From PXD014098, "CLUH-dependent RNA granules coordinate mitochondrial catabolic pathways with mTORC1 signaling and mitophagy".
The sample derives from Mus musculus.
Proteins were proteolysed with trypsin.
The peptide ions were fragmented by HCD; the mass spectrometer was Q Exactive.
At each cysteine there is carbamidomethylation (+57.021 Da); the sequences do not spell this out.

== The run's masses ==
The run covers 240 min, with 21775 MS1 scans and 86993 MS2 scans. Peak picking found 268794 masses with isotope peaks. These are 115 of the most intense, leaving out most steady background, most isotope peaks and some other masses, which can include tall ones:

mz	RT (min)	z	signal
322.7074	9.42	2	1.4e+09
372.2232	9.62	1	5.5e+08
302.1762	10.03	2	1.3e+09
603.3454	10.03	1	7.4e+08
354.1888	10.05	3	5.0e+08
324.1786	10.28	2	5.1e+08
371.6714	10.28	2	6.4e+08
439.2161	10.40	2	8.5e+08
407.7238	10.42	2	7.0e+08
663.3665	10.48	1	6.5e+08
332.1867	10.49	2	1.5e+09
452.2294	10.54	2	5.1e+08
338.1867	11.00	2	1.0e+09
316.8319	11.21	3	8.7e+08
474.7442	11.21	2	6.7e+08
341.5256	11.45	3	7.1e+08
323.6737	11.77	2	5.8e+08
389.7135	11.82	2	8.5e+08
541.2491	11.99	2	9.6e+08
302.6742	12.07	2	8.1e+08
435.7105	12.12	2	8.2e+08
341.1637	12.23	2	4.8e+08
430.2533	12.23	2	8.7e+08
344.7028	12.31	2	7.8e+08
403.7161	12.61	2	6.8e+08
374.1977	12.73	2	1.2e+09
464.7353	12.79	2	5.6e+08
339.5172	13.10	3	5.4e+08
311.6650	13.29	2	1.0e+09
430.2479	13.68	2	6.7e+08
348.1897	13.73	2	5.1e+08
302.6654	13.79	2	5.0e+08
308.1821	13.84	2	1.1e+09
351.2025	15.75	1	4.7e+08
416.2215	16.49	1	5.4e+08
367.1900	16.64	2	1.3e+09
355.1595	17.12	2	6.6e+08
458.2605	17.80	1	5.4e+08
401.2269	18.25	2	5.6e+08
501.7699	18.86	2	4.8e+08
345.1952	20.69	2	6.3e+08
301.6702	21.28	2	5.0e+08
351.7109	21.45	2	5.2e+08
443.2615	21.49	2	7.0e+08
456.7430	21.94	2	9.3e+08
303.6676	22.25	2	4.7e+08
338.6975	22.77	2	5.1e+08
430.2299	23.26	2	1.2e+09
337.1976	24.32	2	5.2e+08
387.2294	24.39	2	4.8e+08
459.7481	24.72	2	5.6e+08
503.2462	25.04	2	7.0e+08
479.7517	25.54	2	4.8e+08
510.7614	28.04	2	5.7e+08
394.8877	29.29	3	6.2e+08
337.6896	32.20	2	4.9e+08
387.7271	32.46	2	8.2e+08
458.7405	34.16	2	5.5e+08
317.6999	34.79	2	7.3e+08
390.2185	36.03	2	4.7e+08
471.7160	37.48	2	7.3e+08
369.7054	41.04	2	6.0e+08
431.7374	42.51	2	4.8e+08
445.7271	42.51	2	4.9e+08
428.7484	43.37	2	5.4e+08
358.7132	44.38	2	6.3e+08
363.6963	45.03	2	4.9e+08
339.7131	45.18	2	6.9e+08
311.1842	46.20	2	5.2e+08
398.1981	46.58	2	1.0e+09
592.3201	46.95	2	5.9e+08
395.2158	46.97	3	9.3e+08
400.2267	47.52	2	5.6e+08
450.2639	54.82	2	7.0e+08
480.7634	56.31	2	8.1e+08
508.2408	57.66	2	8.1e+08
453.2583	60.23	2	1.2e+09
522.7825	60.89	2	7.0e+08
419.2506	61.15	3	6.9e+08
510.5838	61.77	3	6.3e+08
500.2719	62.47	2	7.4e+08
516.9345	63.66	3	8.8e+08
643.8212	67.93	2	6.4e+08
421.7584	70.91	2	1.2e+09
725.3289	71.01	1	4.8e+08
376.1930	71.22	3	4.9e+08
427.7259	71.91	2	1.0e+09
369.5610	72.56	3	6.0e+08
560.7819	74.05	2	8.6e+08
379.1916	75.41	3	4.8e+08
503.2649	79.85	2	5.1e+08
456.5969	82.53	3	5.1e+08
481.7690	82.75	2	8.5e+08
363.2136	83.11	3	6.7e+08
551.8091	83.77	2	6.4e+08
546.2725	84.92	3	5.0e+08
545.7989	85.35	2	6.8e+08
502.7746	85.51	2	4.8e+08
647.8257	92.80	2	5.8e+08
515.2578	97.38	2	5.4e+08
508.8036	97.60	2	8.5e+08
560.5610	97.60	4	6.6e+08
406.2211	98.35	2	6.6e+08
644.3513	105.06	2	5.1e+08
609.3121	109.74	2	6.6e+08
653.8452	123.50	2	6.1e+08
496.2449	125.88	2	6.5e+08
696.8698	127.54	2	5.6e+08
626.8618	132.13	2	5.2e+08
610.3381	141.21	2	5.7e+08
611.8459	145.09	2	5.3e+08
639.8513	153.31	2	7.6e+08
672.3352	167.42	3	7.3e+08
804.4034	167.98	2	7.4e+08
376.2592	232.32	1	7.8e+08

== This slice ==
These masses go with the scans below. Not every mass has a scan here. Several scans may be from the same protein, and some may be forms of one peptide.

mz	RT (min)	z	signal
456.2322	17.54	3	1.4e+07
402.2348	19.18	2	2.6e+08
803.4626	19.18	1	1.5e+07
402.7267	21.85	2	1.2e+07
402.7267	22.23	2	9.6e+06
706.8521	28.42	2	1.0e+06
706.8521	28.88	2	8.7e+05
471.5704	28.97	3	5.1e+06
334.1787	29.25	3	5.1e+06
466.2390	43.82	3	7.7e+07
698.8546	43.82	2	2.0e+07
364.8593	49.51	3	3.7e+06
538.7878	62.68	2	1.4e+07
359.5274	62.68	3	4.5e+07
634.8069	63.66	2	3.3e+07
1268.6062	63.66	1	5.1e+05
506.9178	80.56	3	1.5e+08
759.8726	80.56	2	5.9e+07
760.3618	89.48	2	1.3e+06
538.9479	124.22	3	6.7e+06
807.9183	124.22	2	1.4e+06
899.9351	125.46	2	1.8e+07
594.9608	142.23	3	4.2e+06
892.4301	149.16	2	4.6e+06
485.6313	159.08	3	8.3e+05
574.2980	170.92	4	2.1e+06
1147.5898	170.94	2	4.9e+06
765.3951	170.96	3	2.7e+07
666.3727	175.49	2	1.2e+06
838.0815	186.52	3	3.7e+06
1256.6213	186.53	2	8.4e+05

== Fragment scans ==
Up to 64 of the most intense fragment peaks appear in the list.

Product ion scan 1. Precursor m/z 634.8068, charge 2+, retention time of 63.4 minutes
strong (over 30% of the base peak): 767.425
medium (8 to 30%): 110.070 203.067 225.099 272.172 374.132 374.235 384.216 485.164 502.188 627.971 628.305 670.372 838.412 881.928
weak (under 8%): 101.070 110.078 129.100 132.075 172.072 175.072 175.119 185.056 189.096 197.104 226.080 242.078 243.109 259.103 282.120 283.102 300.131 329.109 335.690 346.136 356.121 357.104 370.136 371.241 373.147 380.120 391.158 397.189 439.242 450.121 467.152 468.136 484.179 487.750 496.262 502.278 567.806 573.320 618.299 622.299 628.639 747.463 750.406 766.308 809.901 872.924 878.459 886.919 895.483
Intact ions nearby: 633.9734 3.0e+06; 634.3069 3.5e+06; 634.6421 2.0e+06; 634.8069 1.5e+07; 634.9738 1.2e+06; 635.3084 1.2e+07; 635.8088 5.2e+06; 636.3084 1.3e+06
Peak identities: 175.12 y1 | 272.17 y2 | 371.24 y3 | 502.28 y4 | 573.32 y5 | 670.37 y6 | 335.69 y6^2 | 767.43 y7 | 384.22 y7^2 | 895.48 y8 | 203.07 b2 | 374.13 b4 | 502.19 b5 | 878.46 y8-NH3 | 185.06 b2-H2O | 242.08 b3-H2O | 356.12 b4-H2O | 357.10 b4-NH3 | 484.18 b5-H2O | 485.16 b5-NH3 | 175.07 a2 | 346.14 a4 | 172.07 GN internal | 243.11 NQ internal | 259.10 SGN internal | 300.13 GNQ internal | 397.19 PPAM internal | 496.26 PPAMV internal | 101.07 Imm-Q
Proposed sequence: DSGNQPPAMVPR (0.99)

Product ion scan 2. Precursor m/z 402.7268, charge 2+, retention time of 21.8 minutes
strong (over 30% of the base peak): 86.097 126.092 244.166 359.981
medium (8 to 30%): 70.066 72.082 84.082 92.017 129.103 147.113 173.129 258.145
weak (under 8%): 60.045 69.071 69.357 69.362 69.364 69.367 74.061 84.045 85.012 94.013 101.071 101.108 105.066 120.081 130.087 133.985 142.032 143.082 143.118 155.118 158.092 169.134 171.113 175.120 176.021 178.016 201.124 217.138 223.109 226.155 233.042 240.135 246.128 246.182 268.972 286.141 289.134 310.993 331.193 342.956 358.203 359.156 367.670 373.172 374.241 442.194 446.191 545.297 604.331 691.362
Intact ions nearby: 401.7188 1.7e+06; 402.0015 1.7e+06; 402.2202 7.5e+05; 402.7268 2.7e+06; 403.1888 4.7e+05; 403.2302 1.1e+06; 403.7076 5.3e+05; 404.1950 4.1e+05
Peak identities: 147.11 y1 | 246.18 y2 | 374.24 y3 | 604.33 y5 | 691.36 y6 | 201.12 b2 | 129.10 y1-H2O | 130.09 y1-NH3 | 173.13 a2 | 359.16 TQ(+0.98)Q internal | 446.19 STQ(+0.98)Q internal | 60.05 Imm-S | 72.08 Imm-V | 74.06 Imm-T | 84.05 Imm-Q-NH3 | 84.08 Imm-K-NH3 | 86.10 Imm-L/I | 101.07 Imm-Q | 101.11 Imm-K
Proposed sequence: ISTQ(+0.98)QVK (0.65)

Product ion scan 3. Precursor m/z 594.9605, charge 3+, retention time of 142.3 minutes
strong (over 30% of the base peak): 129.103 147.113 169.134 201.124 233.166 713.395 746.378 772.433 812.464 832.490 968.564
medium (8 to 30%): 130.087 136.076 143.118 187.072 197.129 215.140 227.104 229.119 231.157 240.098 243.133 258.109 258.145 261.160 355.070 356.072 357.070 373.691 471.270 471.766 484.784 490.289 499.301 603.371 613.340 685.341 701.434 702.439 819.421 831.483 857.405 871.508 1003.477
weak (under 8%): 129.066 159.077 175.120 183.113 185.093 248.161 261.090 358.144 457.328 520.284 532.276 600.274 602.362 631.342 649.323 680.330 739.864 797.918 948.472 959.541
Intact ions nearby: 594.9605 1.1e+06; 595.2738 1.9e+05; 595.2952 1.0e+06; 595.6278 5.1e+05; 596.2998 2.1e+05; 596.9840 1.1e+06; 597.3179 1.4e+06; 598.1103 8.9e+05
Peak identities: 147.11 y1 | 520.28 y4 | 649.32 y5 | 746.38 y6 | 373.69 y6^2 | 1003.48 y8 | 261.16 b2 | 129.10 y1-H2O | 130.09 y1-NH3 | 258.15 y2-H2O | 857.41 y7-NH3 | 631.34 b6-H2O | 233.17 a2 | 358.14 PEM internal | 600.27 PEMLE internal
Proposed sequence: FLTTVSMEQPEMLEK (0.90)

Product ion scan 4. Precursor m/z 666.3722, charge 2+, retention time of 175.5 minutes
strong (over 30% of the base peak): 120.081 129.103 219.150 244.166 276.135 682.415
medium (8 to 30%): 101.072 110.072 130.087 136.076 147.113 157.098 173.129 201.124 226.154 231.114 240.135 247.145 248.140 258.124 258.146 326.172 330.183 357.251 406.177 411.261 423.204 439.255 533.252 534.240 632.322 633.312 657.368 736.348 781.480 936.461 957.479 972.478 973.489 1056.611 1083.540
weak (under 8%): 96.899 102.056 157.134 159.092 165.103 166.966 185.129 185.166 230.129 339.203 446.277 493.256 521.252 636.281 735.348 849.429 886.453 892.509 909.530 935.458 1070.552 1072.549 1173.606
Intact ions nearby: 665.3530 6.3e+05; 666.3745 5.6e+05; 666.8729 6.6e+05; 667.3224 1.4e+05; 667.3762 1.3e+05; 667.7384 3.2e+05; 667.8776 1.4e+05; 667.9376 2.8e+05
Peak identities: 147.11 y1 | 244.17 y2 | 357.25 y3 | 682.42 y6 | 781.48 y7 | 1056.61 y9 | 276.14 b2 | 423.20 b3 | 129.10 y1-H2O | 130.09 y1-NH3 | 226.15 y2-H2O | 892.51 y8-NH3 | 258.12 b2-H2O | 406.18 b3-NH3 | 533.25 b4-H2O | 534.24 b4-NH3 | 632.32 b5-H2O | 957.48 b8-H2O | 101.07 a1 | 248.14 a2 | 657.37 precursor-H2O^2 | 326.17 PLN(+0.98) internal | 439.26 PLN(+0.98)I internal | 120.08 Imm-F
Proposed sequence: QFFQVPLN(+0.98)IPK (0.95)

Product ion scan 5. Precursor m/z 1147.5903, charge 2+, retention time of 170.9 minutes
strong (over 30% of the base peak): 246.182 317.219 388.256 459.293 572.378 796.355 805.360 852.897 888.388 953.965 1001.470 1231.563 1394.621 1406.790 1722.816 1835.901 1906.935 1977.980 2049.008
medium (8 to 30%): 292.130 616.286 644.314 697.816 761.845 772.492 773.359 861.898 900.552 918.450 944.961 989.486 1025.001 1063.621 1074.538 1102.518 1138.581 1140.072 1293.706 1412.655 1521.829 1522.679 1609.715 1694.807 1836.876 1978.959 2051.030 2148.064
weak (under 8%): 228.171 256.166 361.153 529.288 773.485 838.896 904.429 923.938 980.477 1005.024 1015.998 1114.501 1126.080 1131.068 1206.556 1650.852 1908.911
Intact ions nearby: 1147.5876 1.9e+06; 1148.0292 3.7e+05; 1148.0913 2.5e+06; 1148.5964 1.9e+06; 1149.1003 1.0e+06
Peak identities: 246.18 y2 | 317.22 y3 | 388.26 y4 | 459.29 y5 | 572.38 y6 | 772.49 y8 | 900.55 y9 | 1063.62 y10 | 1293.71 y12 | 1406.79 y13 | 1521.83 y14 | 1650.85 y15 | 1005.02 y18^2 | 529.29 b4 | 644.31 b5 | 773.36 b6 | 888.39 b7 | 1001.47 b8 | 1102.52 b9 | 1231.56 b10 | 616.29 b10^2 | 1394.62 b11 | 697.82 b11^2 | 1522.68 b12 | 761.85 b12^2 | 1609.72 b13 | 805.36 b13^2 | 1722.82 b14 | 861.90 b14^2 | 1835.90 b15 | 918.45 b15^2 | 1906.94 b16 | 953.97 b16^2 | 989.49 b17^2 | 2049.01 b18 | 1025.00 b18^2 | 2148.06 b19 | 1074.54 b19^2 | 228.17 y2-H2O | 796.36 b13-H2O^2 | 852.90 b14-H2O^2 | 944.96 b16-H2O^2 | 980.48 b17-H2O^2 | 1016.00 b18-H2O^2 | 1694.81 a14 | 1138.58 precursor-H2O^2 | 256.17 LAA internal | 292.13 YQ internal
Proposed sequence: VWSRDEDITEYQSILAAAVK (0.99)

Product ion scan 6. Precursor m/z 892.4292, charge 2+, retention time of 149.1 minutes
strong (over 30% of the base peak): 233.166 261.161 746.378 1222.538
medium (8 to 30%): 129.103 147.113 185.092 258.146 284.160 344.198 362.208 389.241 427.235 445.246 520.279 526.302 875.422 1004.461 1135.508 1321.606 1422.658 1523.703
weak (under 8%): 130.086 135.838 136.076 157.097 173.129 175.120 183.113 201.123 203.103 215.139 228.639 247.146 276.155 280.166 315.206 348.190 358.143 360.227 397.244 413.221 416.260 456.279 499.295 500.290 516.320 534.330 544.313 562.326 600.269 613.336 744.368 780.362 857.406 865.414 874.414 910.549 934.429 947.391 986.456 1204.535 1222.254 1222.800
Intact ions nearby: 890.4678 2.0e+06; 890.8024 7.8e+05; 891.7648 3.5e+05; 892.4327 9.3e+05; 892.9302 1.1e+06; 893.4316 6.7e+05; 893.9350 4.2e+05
Compared with scan 3, this peptide measures about 0.98 Da heavier. The peaks in common include scan 3's b2, y1, y4 and y6. Shifted by that mass: scan 3's y8 to 1004.46.
Peak identities: 147.11 y1 | 276.16 y2 | 389.24 y3 | 520.28 y4 | 746.38 y6 | 875.42 y7 | 1004.46 y8 | 1135.51 y9 | 1222.54 y10 | 1321.61 y11 | 1422.66 y12 | 1523.70 y13 | 261.16 b2 | 362.21 b3 | 562.33 b5 | 129.10 y1-H2O | 130.09 y1-NH3 | 258.15 y2-H2O | 857.41 y7-H2O | 986.46 y8-H2O | 1204.54 y10-H2O | 344.20 b3-H2O | 445.25 b4-H2O | 544.31 b5-H2O | 233.17 a2 | 534.33 a5 | 173.13 TV-CO internal | 183.11 TV-H2O internal | 185.09 TT-H2O internal | 201.12 TV internal | 203.10 TT internal | 215.14 LT internal | 358.14 PEM internal | 600.27 PEMLE internal
Proposed sequence: FLTTVSMEQ(+0.98)PEMLEK (0.99)

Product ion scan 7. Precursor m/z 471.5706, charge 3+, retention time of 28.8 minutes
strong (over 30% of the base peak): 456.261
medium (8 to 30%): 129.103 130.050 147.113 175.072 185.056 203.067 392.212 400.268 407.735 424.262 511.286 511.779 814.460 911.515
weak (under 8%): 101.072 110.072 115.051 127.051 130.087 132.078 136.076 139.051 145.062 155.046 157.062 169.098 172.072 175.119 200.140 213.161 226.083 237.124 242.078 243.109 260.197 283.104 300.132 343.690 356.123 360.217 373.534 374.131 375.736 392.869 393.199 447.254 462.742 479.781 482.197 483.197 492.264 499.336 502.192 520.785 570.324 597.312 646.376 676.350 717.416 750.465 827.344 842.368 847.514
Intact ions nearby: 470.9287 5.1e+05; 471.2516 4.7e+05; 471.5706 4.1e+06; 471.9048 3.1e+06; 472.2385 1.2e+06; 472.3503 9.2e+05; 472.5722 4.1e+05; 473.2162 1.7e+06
Compared with scan 1, the neutral mass is about 144.09 Da heavier. Recurring here: that scan's b2, b4 and b5. Moved by the same mass, divided by the ion's charge: scan 1's y4 to 646.38 (y5 here), y5 to 717.42 (y6 here), y6 to 814.46 (y7 here), y6^2 to 407.74 (y7^2 here), y7 to 911.52 (y8 here).
Peak identities: 147.11 y1 | 400.27 y3 | 499.34 y4 | 646.38 y5 | 717.42 y6 | 814.46 y7 | 407.74 y7^2 | 911.52 y8 | 456.26 y8^2 | 203.07 b2 | 374.13 b4 | 502.19 b5 | 129.10 y1-H2O | 130.09 y1-NH3 | 750.47 y7-CH4SO | 375.74 y7-CH4SO^2 | 847.51 y8-CH4SO | 424.26 y8-CH4SO^2 | 511.78 y9-NH3^2 | 597.31 y11-NH3^2 | 185.06 b2-H2O | 242.08 b3-H2O | 356.12 b4-H2O | 175.07 a2 | 127.05 SG-H2O internal | 145.06 SG internal | 169.10 PA internal | 172.07 GN internal | 243.11 NQ internal | 300.13 GNQ internal | 101.07 Imm-Q
Proposed sequence: DSGNQPPAM(+15.99)VPRK (0.99)

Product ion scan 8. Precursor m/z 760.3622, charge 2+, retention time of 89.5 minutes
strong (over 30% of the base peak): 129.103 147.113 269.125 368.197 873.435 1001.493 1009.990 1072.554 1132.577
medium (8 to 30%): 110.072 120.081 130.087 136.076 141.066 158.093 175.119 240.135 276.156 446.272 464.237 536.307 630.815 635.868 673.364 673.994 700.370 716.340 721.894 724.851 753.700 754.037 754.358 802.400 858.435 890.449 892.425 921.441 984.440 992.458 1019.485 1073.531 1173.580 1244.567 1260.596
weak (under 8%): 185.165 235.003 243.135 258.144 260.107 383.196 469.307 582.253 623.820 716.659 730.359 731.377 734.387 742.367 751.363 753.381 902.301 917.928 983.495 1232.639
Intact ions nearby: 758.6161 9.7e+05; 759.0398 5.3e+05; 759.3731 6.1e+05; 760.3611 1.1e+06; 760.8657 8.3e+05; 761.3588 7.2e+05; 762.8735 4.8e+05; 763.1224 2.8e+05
Peak identities: 147.11 y1 | 276.16 y2 | 536.31 y4 | 673.36 y5 | 802.40 y6 | 873.44 y7 | 1001.49 y8 | 1072.55 y9 | 1173.58 y10 | 630.82 y11^2 | 724.85 y13^2 | 260.11 b3 | 984.44 b10 | 1244.57 b12 | 129.10 y1-H2O | 130.09 y1-NH3 | 258.14 y2-H2O | 983.50 y8-H2O | 716.34 y13-NH3^2 | 751.36 precursor-H2O^2 | 110.07 Imm-H | 120.08 Imm-F
Proposed sequence: AGMSTAQAQ(+0.98)HFLEK (0.95)

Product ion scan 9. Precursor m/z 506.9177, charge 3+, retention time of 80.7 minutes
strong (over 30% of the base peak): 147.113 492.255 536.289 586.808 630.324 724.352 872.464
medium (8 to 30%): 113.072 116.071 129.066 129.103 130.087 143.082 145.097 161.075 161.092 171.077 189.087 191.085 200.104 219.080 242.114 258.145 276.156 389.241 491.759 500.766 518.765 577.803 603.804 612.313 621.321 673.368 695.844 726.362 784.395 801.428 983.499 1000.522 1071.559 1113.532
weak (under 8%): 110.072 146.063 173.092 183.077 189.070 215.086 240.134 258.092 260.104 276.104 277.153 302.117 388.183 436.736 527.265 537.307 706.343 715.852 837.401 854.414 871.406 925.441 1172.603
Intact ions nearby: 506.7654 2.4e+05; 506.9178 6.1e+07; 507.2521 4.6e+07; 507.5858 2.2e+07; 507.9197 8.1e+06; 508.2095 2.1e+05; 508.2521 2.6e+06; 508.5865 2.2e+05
Compared with scan 8, the neutral mass is about 0.98 Da lighter. Shared peaks include that scan's b3, y1, y2 and y5. Moved by the same mass: that scan's y6 to 801.43, y7 to 872.46, y8 to 1000.52, y9 to 1071.56, y10 to 1172.60.
Peak identities: 147.11 y1 | 276.16 y2 | 389.24 y3 | 673.37 y5 | 801.43 y6 | 872.46 y7 | 436.74 y7^2 | 1000.52 y8 | 500.77 y8^2 | 1071.56 y9 | 536.29 y9^2 | 1172.60 y10 | 586.81 y10^2 | 630.32 y11^2 | 695.84 y12^2 | 724.35 y13^2 | 129.07 b2 | 260.10 b3 | 129.10 y1-H2O | 130.09 y1-NH3 | 258.15 y2-H2O | 784.40 y6-NH3 | 983.50 y8-NH3 | 491.76 y8-H2O^2 | 492.26 y8-NH3^2 | 577.80 y10-H2O^2 | 621.32 y11-H2O^2 | 145.10 TA-CO internal | 161.08 GM-CO internal | 161.09 ST-CO internal | 171.08 ST-H2O internal | 173.09 TA internal | 189.07 GM internal | 189.09 ST internal | 191.09 MS-CO internal | 200.10 AQ internal | 219.08 MS internal | 258.09 GMS-H2O internal | 276.10 GMS internal | 388.18 STAQ internal | 527.27 HFLE internal | 110.07 Imm-H
Proposed sequence: AGMSTAQAQHFLEK (0.99)

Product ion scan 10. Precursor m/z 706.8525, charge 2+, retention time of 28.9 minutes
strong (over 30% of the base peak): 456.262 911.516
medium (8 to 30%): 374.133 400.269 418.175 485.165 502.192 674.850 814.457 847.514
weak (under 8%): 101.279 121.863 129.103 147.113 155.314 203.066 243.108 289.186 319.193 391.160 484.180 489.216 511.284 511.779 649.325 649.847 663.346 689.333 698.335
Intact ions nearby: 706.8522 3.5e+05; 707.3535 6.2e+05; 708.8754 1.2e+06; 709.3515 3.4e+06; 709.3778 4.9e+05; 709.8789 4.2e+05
The same neutral mass as scan 7, at another charge and at about the same time. Shared peaks include that scan's b2, b4, b5, y1, y3, y7, y8 and y8^2.
Peak identities: 147.11 y1 | 400.27 y3 | 814.46 y7 | 911.52 y8 | 456.26 y8^2 | 203.07 b2 | 374.13 b4 | 502.19 b5 | 129.10 y1-H2O | 847.51 y8-CH4SO | 511.78 y9-NH3^2 | 484.18 b5-H2O | 485.17 b5-NH3 | 674.85 precursor-CH4SO^2 | 698.34 precursor-NH3^2 | 243.11 NQ internal
Proposed sequence: DSGNQPPAM(+15.99)VPRK (0.99)

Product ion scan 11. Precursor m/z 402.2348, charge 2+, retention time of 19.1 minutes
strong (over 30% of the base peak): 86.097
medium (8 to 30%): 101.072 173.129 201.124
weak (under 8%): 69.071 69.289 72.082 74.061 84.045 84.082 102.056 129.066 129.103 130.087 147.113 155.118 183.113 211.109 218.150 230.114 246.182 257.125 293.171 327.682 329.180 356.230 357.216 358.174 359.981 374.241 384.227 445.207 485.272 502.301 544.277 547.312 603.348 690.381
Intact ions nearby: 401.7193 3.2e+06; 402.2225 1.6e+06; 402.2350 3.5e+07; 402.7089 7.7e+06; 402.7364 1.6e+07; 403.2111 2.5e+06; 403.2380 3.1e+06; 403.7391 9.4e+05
Peak identities: 147.11 y1 | 246.18 y2 | 374.24 y3 | 502.30 y4 | 603.35 y5 | 690.38 y6 | 201.12 b2 | 129.10 y1-H2O | 130.09 y1-NH3 | 356.23 y3-H2O | 357.22 y3-NH3 | 485.27 y4-NH3 | 293.17 y5-H2O^2 | 183.11 b2-H2O | 173.13 a2 | 230.11 TQ internal | 257.13 QQ internal | 358.17 TQQ internal | 445.21 STQQ internal | 72.08 Imm-V | 74.06 Imm-T | 84.05 Imm-Q-NH3 | 84.08 Imm-K-NH3 | 86.10 Imm-L/I | 101.07 Imm-Q
Proposed sequence: ISTQQVK (0.99)

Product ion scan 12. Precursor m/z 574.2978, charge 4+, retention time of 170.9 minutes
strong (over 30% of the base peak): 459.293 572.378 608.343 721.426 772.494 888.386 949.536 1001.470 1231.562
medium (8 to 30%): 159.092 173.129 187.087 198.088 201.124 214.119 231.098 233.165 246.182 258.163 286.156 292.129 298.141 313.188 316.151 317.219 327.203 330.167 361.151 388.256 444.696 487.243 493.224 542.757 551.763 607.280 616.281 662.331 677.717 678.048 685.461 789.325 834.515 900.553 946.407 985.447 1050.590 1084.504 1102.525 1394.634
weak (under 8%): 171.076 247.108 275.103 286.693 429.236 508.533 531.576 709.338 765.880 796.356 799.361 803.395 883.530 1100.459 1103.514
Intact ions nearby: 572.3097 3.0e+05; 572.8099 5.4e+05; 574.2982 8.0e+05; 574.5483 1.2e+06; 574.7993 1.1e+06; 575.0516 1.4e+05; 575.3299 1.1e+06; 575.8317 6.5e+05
Same neutral mass as scan 5, at another charge and at about the same time. Recurring here: that scan's b11, y2, y3, y4, y5, y6, y8 and y9.
Peak identities: 246.18 y2 | 317.22 y3 | 388.26 y4 | 459.29 y5 | 572.38 y6 | 286.69 y6^2 | 685.46 y7 | 772.49 y8 | 900.55 y9 | 286.16 b2 | 888.39 b7 | 444.70 b7^2 | 1001.47 b8 | 1102.53 b9 | 551.76 b9^2 | 1231.56 b10 | 616.28 b10^2 | 1394.63 b11 | 883.53 y9-NH3 | 1084.50 b9-H2O | 542.76 b9-H2O^2 | 607.28 b10-H2O^2 | 796.36 b13-H2O^2 | 258.16 a2 | 173.13 SI-CO internal | 201.12 SI internal | 214.12 AAA internal | 231.10 TE internal | 292.13 YQ internal | 313.19 AAAV internal | 327.20 LAAA internal | 330.17 DIT internal | 159.09 Imm-W
Proposed sequence: VWSRDEDITEYQSILAAAVK (0.99)

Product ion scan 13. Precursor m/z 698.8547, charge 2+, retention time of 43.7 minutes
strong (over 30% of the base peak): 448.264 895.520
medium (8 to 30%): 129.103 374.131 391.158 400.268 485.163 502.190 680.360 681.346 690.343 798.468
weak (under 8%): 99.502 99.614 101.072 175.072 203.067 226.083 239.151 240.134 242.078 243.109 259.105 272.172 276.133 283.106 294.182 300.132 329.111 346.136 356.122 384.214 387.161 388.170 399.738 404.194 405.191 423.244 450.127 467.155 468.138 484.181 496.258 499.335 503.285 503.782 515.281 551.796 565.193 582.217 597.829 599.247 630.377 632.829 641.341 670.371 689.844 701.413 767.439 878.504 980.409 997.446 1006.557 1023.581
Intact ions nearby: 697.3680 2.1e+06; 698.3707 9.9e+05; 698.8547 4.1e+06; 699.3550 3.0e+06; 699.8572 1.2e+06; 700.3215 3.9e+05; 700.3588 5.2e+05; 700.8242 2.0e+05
Compared with scan 7, the neutral mass is about 16.00 Da lighter. The peaks in common include that scan's b2, b4, b5, y3 and y4. Moved by the same mass, divided by the ion's charge: scan 7's y5 to 630.38, y6 to 701.41, y7 to 798.47, y7^2 to 399.74, y8 to 895.52.
Peak identities: 400.27 y3 | 499.34 y4 | 630.38 y5 | 701.41 y6 | 798.47 y7 | 399.74 y7^2 | 895.52 y8 | 448.26 y8^2 | 1023.58 y9 | 597.83 y11^2 | 641.34 y12^2 | 203.07 b2 | 374.13 b4 | 502.19 b5 | 599.25 b6 | 997.45 b10 | 129.10 y1-H2O | 1006.56 y9-NH3 | 503.78 y9-NH3^2 | 632.83 y12-NH3^2 | 242.08 b3-H2O | 356.12 b4-H2O | 484.18 b5-H2O | 485.16 b5-NH3 | 582.22 b6-NH3 | 980.41 b10-NH3 | 175.07 a2 | 346.14 a4 | 689.84 precursor-H2O^2 | 690.34 precursor-NH3^2 | 243.11 NQ internal | 259.11 SGN internal | 300.13 GNQ internal | 387.16 SGNQ internal | 496.26 PPAMV internal | 101.07 Imm-Q
Proposed sequence: DSGNQPPAMVPRK (0.99)

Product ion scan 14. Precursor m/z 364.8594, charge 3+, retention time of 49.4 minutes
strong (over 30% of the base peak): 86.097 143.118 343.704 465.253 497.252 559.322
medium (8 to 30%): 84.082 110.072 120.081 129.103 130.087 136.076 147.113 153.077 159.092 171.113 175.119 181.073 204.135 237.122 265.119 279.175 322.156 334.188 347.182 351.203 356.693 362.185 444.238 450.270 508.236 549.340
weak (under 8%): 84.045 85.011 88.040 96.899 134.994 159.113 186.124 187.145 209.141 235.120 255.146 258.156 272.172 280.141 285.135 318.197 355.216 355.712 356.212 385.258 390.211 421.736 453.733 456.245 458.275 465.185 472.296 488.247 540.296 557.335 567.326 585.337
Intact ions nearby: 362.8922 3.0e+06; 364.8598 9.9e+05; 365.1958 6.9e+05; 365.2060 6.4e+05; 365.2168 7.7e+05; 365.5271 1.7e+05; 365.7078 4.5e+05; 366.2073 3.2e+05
Peak identities: 175.12 y1 | 322.16 y2 | 508.24 y3 | 453.73 y6^2 | 497.25 y7^2 | 585.34 b5 | 258.16 y2-CH4SO | 444.24 y3-CH4SO | 421.74 y6-CH4SO^2 | 465.25 y7-CH4SO^2 | 488.25 y7-H2O^2 | 567.33 b5-H2O | 159.11 a2 | 84.05 Imm-E-H2O | 86.10 Imm-L/I | 159.09 Imm-W
Proposed sequence: VSREIWM(+15.99)R (0.99)

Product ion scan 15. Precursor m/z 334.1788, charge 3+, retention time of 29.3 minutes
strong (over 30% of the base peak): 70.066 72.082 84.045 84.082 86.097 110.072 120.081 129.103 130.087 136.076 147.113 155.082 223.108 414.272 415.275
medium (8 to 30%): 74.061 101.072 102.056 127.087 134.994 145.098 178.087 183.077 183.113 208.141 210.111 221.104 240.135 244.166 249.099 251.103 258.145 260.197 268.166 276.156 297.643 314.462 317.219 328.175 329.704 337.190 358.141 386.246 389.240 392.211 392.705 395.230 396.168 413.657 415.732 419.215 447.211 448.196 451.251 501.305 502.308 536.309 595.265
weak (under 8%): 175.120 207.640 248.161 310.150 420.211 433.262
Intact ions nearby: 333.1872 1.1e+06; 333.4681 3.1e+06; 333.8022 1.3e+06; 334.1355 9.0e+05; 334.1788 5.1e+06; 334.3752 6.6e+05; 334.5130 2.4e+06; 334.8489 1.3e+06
Against scan 9, this peptide measures about 518.22 Da lighter. Shared peaks include scan 9's y1, y2 and y3.
Peak identities: 147.11 y1 | 74.06 y1^2 | 276.16 y2 | 389.24 y3 | 536.31 y4 | 337.19 y5^2 | 129.10 y1-H2O | 130.09 y1-NH3 | 258.15 y2-H2O | 392.21 y6-H2O^2 | 392.71 y6-NH3^2 | 183.08 b2-NH3 | 310.15 b3-H2O | 447.21 b4-H2O | 448.20 b4-NH3 | 595.27 b5-NH3 | 297.64 b5-H2O^2 | 101.07 a1 | 328.18 precursor-H2O^3 | 84.05 Imm-E-H2O | 84.08 Imm-K-NH3 | 86.10 Imm-L/I | 102.06 Imm-E | 110.07 Imm-H | 120.08 Imm-F
Proposed sequence: QAQHFLEK (0.99)

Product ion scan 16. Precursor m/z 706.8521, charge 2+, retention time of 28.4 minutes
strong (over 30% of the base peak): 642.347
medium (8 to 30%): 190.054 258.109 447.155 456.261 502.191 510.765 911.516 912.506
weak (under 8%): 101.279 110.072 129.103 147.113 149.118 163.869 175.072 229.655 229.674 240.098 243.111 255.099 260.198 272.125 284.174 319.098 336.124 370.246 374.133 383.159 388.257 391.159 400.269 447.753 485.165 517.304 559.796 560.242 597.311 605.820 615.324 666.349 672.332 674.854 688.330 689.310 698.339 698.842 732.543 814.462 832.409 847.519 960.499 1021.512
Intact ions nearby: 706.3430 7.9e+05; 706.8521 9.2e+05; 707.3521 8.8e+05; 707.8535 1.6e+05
The same neutral mass as scan 7, in a different charge state and at about the same time. Shared peaks include scan 7's b4, b5, y1, y3, y7, y8 and y8^2.
Peak identities: 147.11 y1 | 400.27 y3 | 814.46 y7 | 911.52 y8 | 456.26 y8^2 | 605.82 y11^2 | 374.13 b4 | 502.19 b5 | 129.10 y1-H2O | 847.52 y8-CH4SO | 447.75 y8-NH3^2 | 597.31 y11-NH3^2 | 485.17 b5-NH3 | 175.07 a2 | 674.85 precursor-CH4SO^2 | 698.34 precursor-NH3^2 | 698.84 precursor-NH3^2 iso1
Proposed sequence: DSGNQPPAM(+15.99)VPRK (0.99)

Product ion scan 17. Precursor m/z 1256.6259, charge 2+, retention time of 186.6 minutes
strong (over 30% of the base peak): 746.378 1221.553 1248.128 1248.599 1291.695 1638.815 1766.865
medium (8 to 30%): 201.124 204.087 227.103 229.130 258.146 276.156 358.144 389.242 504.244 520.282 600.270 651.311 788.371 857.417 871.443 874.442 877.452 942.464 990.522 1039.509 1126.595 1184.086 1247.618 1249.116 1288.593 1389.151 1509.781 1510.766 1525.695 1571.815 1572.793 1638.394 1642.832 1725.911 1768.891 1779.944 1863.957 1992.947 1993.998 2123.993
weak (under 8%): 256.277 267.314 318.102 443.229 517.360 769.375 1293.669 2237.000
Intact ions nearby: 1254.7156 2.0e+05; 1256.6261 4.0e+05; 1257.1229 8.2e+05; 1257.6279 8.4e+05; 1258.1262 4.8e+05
Relative to scan 3, this peptide measures about 729.38 Da heavier. The peaks in common include that scan's y4 and y6. Moved by the same mass: that scan's b2 to 990.52 (b9 here).
Peak identities: 276.16 y2 | 389.24 y3 | 520.28 y4 | 746.38 y6 | 874.44 y7 | 1221.55 y10 | 258.15 b3 | 443.23 b5 | 877.45 b8 | 990.52 b9 | 1291.70 b12 | 1509.78 b14 | 1638.82 b15 | 1766.87 b16 | 1992.95 b18 | 2123.99 b19 | 857.42 y7-NH3 | 1247.62 precursor-H2O^2 | 201.12 SI internal | 227.10 PE internal | 358.14 PEM internal | 600.27 PEMLE internal | 1248.13 precursor-H2O^2 iso1
Proposed sequence: GSINAMRFLTTVSMEQPEMLEK (0.90)

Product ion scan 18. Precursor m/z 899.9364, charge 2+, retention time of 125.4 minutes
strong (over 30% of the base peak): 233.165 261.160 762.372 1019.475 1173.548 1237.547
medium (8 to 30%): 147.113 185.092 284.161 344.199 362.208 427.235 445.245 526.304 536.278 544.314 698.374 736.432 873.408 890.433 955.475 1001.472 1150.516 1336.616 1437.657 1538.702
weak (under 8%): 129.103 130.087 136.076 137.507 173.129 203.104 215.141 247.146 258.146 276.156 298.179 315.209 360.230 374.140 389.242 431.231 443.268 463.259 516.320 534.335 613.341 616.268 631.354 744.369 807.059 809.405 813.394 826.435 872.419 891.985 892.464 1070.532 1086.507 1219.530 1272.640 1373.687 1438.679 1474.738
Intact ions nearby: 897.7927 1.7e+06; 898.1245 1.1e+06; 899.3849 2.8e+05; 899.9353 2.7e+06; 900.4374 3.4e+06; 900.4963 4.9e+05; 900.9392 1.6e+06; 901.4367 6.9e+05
Compared with scan 3, the neutral mass is about 16.00 Da heavier. The peaks in common include that scan's b2 and y1. Shifted by that mass: that scan's y4 to 536.28, y6 to 762.37, y8 to 1019.48.
Peak identities: 147.11 y1 | 276.16 y2 | 389.24 y3 | 536.28 y4 | 762.37 y6 | 890.43 y7 | 1019.48 y8 | 1150.52 y9 | 1237.55 y10 | 1336.62 y11 | 1437.66 y12 | 1538.70 y13 | 261.16 b2 | 362.21 b3 | 463.26 b4 | 129.10 y1-H2O | 130.09 y1-NH3 | 258.15 y2-H2O | 698.37 y6-CH4SO | 744.37 y6-H2O | 826.44 y7-CH4SO | 872.42 y7-H2O | 873.41 y7-NH3 | 955.48 y8-CH4SO | 1001.47 y8-H2O | 1173.55 y10-CH4SO | 1219.53 y10-H2O | 344.20 b3-H2O | 445.25 b4-H2O | 544.31 b5-H2O | 233.17 a2 | 185.09 TT-H2O internal | 203.10 TT internal | 215.14 LT internal | 374.14 PEM(+15.99) internal | 616.27 PEM(+15.99)LE internal
Proposed sequence: FLTTVSMEQPEM(+15.99)LEK (0.99)

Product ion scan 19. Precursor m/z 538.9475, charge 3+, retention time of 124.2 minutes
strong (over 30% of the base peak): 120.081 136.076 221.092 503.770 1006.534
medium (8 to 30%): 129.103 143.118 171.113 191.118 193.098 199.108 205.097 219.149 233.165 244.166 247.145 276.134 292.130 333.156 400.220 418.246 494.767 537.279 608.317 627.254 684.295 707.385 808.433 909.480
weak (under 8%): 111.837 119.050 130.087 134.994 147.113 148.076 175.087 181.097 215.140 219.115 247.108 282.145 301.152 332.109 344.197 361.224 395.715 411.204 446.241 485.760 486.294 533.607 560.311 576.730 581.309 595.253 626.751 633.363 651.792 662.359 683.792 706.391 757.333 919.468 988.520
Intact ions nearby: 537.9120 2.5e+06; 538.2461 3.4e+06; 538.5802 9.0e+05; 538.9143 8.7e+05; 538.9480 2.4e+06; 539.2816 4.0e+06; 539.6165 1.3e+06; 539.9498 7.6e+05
Peak identities: 147.11 y1 | 301.15 y3 | 400.22 y4 | 537.28 y5 | 608.32 y6 | 707.39 y7 | 808.43 y8 | 909.48 y9 | 1006.53 y10 | 503.77 y10^2 | 560.31 y11^2 | 662.36 y13^2 | 221.09 b2 | 292.13 b3 | 129.10 y1-H2O | 130.09 y1-NH3 | 395.72 y8-H2O^2 | 446.24 y9-H2O^2 | 988.52 y10-H2O | 494.77 y10-H2O^2 | 193.10 a2 | 143.12 GL-CO internal | 171.11 GL internal | 181.10 PT-H2O internal | 191.12 AF-CO internal | 199.11 PT internal | 205.10 FG internal | 219.12 AF internal | 276.13 GAF internal | 333.16 GAFG internal | 120.08 Imm-F | 136.08 Imm-Y
Proposed sequence: YGAFGLPTTVAHVD(-18.01)GK (0.85)

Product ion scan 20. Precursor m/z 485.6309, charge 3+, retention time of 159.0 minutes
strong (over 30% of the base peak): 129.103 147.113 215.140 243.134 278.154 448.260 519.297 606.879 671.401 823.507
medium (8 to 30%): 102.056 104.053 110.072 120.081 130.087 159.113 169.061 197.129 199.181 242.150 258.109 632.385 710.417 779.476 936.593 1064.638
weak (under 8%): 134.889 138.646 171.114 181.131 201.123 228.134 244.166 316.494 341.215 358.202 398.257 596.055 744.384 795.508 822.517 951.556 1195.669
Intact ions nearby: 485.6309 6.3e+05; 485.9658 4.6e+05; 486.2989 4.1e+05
Peak identities: 147.11 y1 | 278.15 y2 | 448.26 y4 | 519.30 y5 | 632.39 y6 | 606.88 y11^2 | 671.40 y12^2 | 243.13 b2 | 710.42 b6 | 823.51 b7 | 936.59 b8 | 1064.64 b10 | 129.10 y1-H2O | 130.09 y1-NH3 | 215.14 a2 | 795.51 a7 | 171.11 GI internal | 242.15 IAG internal | 104.05 Imm-M
Proposed sequence: LQ(+0.98)LRPTLIAGIMK (0.99)

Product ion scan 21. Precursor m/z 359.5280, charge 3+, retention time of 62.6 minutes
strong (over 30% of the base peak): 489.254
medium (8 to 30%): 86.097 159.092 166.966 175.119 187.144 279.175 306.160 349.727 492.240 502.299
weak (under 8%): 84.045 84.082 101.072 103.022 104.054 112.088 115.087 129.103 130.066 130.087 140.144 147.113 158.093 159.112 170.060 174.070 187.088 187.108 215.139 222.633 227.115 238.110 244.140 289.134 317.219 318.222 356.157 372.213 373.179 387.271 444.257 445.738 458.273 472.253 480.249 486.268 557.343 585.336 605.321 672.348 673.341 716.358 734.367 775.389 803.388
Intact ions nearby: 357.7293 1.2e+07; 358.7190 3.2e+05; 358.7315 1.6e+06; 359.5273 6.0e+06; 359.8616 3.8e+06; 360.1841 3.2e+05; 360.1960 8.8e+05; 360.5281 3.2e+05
Compared with scan 14, the neutral mass is about 15.99 Da lighter. The peaks in common include scan 14's b5 and y1. Moved by the same mass, divided by the ion's charge: that scan's y2 to 306.16, y3 to 492.24, y6^2 to 445.74, y7^2 to 489.25.
Peak identities: 175.12 y1 | 306.16 y2 | 492.24 y3 | 605.32 y4 | 734.37 y5 | 445.74 y6^2 | 489.25 y7^2 | 187.11 b2 | 472.25 b4 | 585.34 b5 | 158.09 y1-NH3 | 289.13 y2-NH3 | 238.11 y3-NH3^2 | 716.36 y5-H2O | 480.25 y7-H2O^2 | 159.11 a2 | 444.26 a4 | 557.34 a5 | 244.14 SR internal | 486.27 SREI internal | 84.05 Imm-E-H2O | 86.10 Imm-L/I | 104.05 Imm-M | 112.09 Imm-R-NH3 | 159.09 Imm-W
Proposed sequence: VSREIWMR (0.99)

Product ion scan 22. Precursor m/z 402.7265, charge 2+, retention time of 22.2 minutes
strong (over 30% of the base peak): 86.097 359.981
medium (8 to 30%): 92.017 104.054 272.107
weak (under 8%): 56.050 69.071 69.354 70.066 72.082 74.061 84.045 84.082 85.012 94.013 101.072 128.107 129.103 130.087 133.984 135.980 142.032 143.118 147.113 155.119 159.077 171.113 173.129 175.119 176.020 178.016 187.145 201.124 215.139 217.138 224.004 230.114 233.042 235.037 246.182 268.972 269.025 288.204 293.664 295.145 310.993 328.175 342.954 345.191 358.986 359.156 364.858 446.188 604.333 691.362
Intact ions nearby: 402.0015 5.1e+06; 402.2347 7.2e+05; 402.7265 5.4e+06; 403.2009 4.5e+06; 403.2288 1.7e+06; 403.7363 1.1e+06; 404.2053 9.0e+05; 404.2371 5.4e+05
Peak identities: 147.11 y1 | 246.18 y2 | 604.33 y5 | 691.36 y6 | 201.12 b2 | 129.10 y1-H2O | 130.09 y1-NH3 | 293.66 y5-H2O^2 | 173.13 a2 | 359.16 TQ(+0.98)Q internal | 446.19 STQ(+0.98)Q internal | 72.08 Imm-V | 74.06 Imm-T | 84.05 Imm-Q-NH3 | 84.08 Imm-K-NH3 | 86.10 Imm-L/I | 101.07 Imm-Q
Proposed sequence: ISTQ(+0.98)QVK (0.25); or ISTQQ(+0.98)VK (0.25)
Localization is not certain.

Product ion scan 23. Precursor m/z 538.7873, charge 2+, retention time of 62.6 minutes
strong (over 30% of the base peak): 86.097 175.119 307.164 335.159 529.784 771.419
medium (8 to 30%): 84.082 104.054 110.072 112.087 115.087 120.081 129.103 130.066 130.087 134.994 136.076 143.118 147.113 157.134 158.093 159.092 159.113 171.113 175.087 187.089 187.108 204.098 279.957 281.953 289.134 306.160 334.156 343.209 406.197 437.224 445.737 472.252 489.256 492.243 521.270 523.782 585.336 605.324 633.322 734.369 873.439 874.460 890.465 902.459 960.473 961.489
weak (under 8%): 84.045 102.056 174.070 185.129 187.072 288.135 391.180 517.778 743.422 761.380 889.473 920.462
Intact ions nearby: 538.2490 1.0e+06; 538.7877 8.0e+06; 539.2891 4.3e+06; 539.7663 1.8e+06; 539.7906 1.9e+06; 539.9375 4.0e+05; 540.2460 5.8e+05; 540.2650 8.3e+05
Same neutral mass as scan 21, at another charge and at about the same time. Recurring here: that scan's b5, y1, y2, y3, y4, y5, y6^2 and y7^2.
Peak identities: 175.12 y1 | 306.16 y2 | 492.24 y3 | 605.32 y4 | 734.37 y5 | 890.47 y6 | 445.74 y6^2 | 489.26 y7^2 | 187.11 b2 | 343.21 b3 | 472.25 b4 | 585.34 b5 | 771.42 b6 | 902.46 b7 | 158.09 y1-NH3 | 289.13 y2-NH3 | 873.44 y6-NH3 | 437.22 y6-NH3^2 | 960.47 y7-NH3 | 159.11 a2 | 743.42 a6 | 874.46 a7 | 529.78 precursor-H2O^2 | 84.05 Imm-E-H2O | 86.10 Imm-L/I | 102.06 Imm-E | 104.05 Imm-M | 112.09 Imm-R-NH3 | 159.09 Imm-W
Proposed sequence: VSREIWMR (0.99)

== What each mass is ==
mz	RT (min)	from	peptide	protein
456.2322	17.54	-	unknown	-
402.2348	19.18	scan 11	ISTQQVK	Gstk1
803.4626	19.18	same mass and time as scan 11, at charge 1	ISTQQVK	Gstk1
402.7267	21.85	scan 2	ISTQ(+0.98)QVK (uncertain)	Gstk1, if the peptide is right
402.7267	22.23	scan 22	ISTQ(+0.98)QVK (only a guess)	Gstk1, if the peptide is right
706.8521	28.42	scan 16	DSGNQPPAM(+15.99)VPRK	Gstk1
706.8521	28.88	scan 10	DSGNQPPAM(+15.99)VPRK	Gstk1
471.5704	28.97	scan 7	DSGNQPPAM(+15.99)VPRK	Gstk1
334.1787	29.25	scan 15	QAQHFLEK	Gstk1
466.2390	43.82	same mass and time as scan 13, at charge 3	DSGNQPPAMVPRK	Gstk1
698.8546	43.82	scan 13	DSGNQPPAMVPRK	Gstk1
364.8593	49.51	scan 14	VSREIWM(+15.99)R	Gstk1
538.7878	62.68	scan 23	VSREIWMR	Gstk1
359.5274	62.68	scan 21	VSREIWMR	Gstk1
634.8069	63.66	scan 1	DSGNQPPAMVPR	Gstk1
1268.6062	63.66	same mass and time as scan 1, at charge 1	DSGNQPPAMVPR	Gstk1
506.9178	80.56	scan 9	AGMSTAQAQHFLEK	Gstk1
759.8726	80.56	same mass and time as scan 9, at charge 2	AGMSTAQAQHFLEK	Gstk1
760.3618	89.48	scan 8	AGMSTAQAQ(+0.98)HFLEK	Gstk1
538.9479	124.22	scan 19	YGAFGLPTTVAHVD(-18.01)GK	Gstk1
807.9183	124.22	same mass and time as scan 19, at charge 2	YGAFGLPTTVAHVD(-18.01)GK	Gstk1
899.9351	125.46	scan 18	FLTTVSMEQPEM(+15.99)LEK	Gstk1
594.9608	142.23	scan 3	FLTTVSMEQPEMLEK	Gstk1
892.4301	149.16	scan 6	FLTTVSMEQ(+0.98)PEMLEK	Gstk1
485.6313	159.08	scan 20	LQ(+0.98)LRPTLIAGIMK	Gstk1
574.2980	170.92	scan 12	VWSRDEDITEYQSILAAAVK	Gstk1
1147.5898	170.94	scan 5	VWSRDEDITEYQSILAAAVK	Gstk1
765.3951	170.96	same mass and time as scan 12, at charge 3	VWSRDEDITEYQSILAAAVK	Gstk1
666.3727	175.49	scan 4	QFFQVPLN(+0.98)IPK	Gstk1
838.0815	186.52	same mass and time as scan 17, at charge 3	GSINAMRFLTTVSMEQPEMLEK	Gstk1
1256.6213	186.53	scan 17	GSINAMRFLTTVSMEQPEMLEK	Gstk1

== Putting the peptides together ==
- Scans 1, 3, 4, 5, 6, 7, 8, 9, 10, 11, 12, 13, 14, 15, 16, 17, 18, 19, 20, 21 and 23: 12 peptides of Glutathione S-transferase kappa 1 (Gstk1, Q9DCM2). These scans cover residues 37-62, 75-85, 95-165 and 178-193 of its 226 residues. Scans 2 and 22 may belong here too.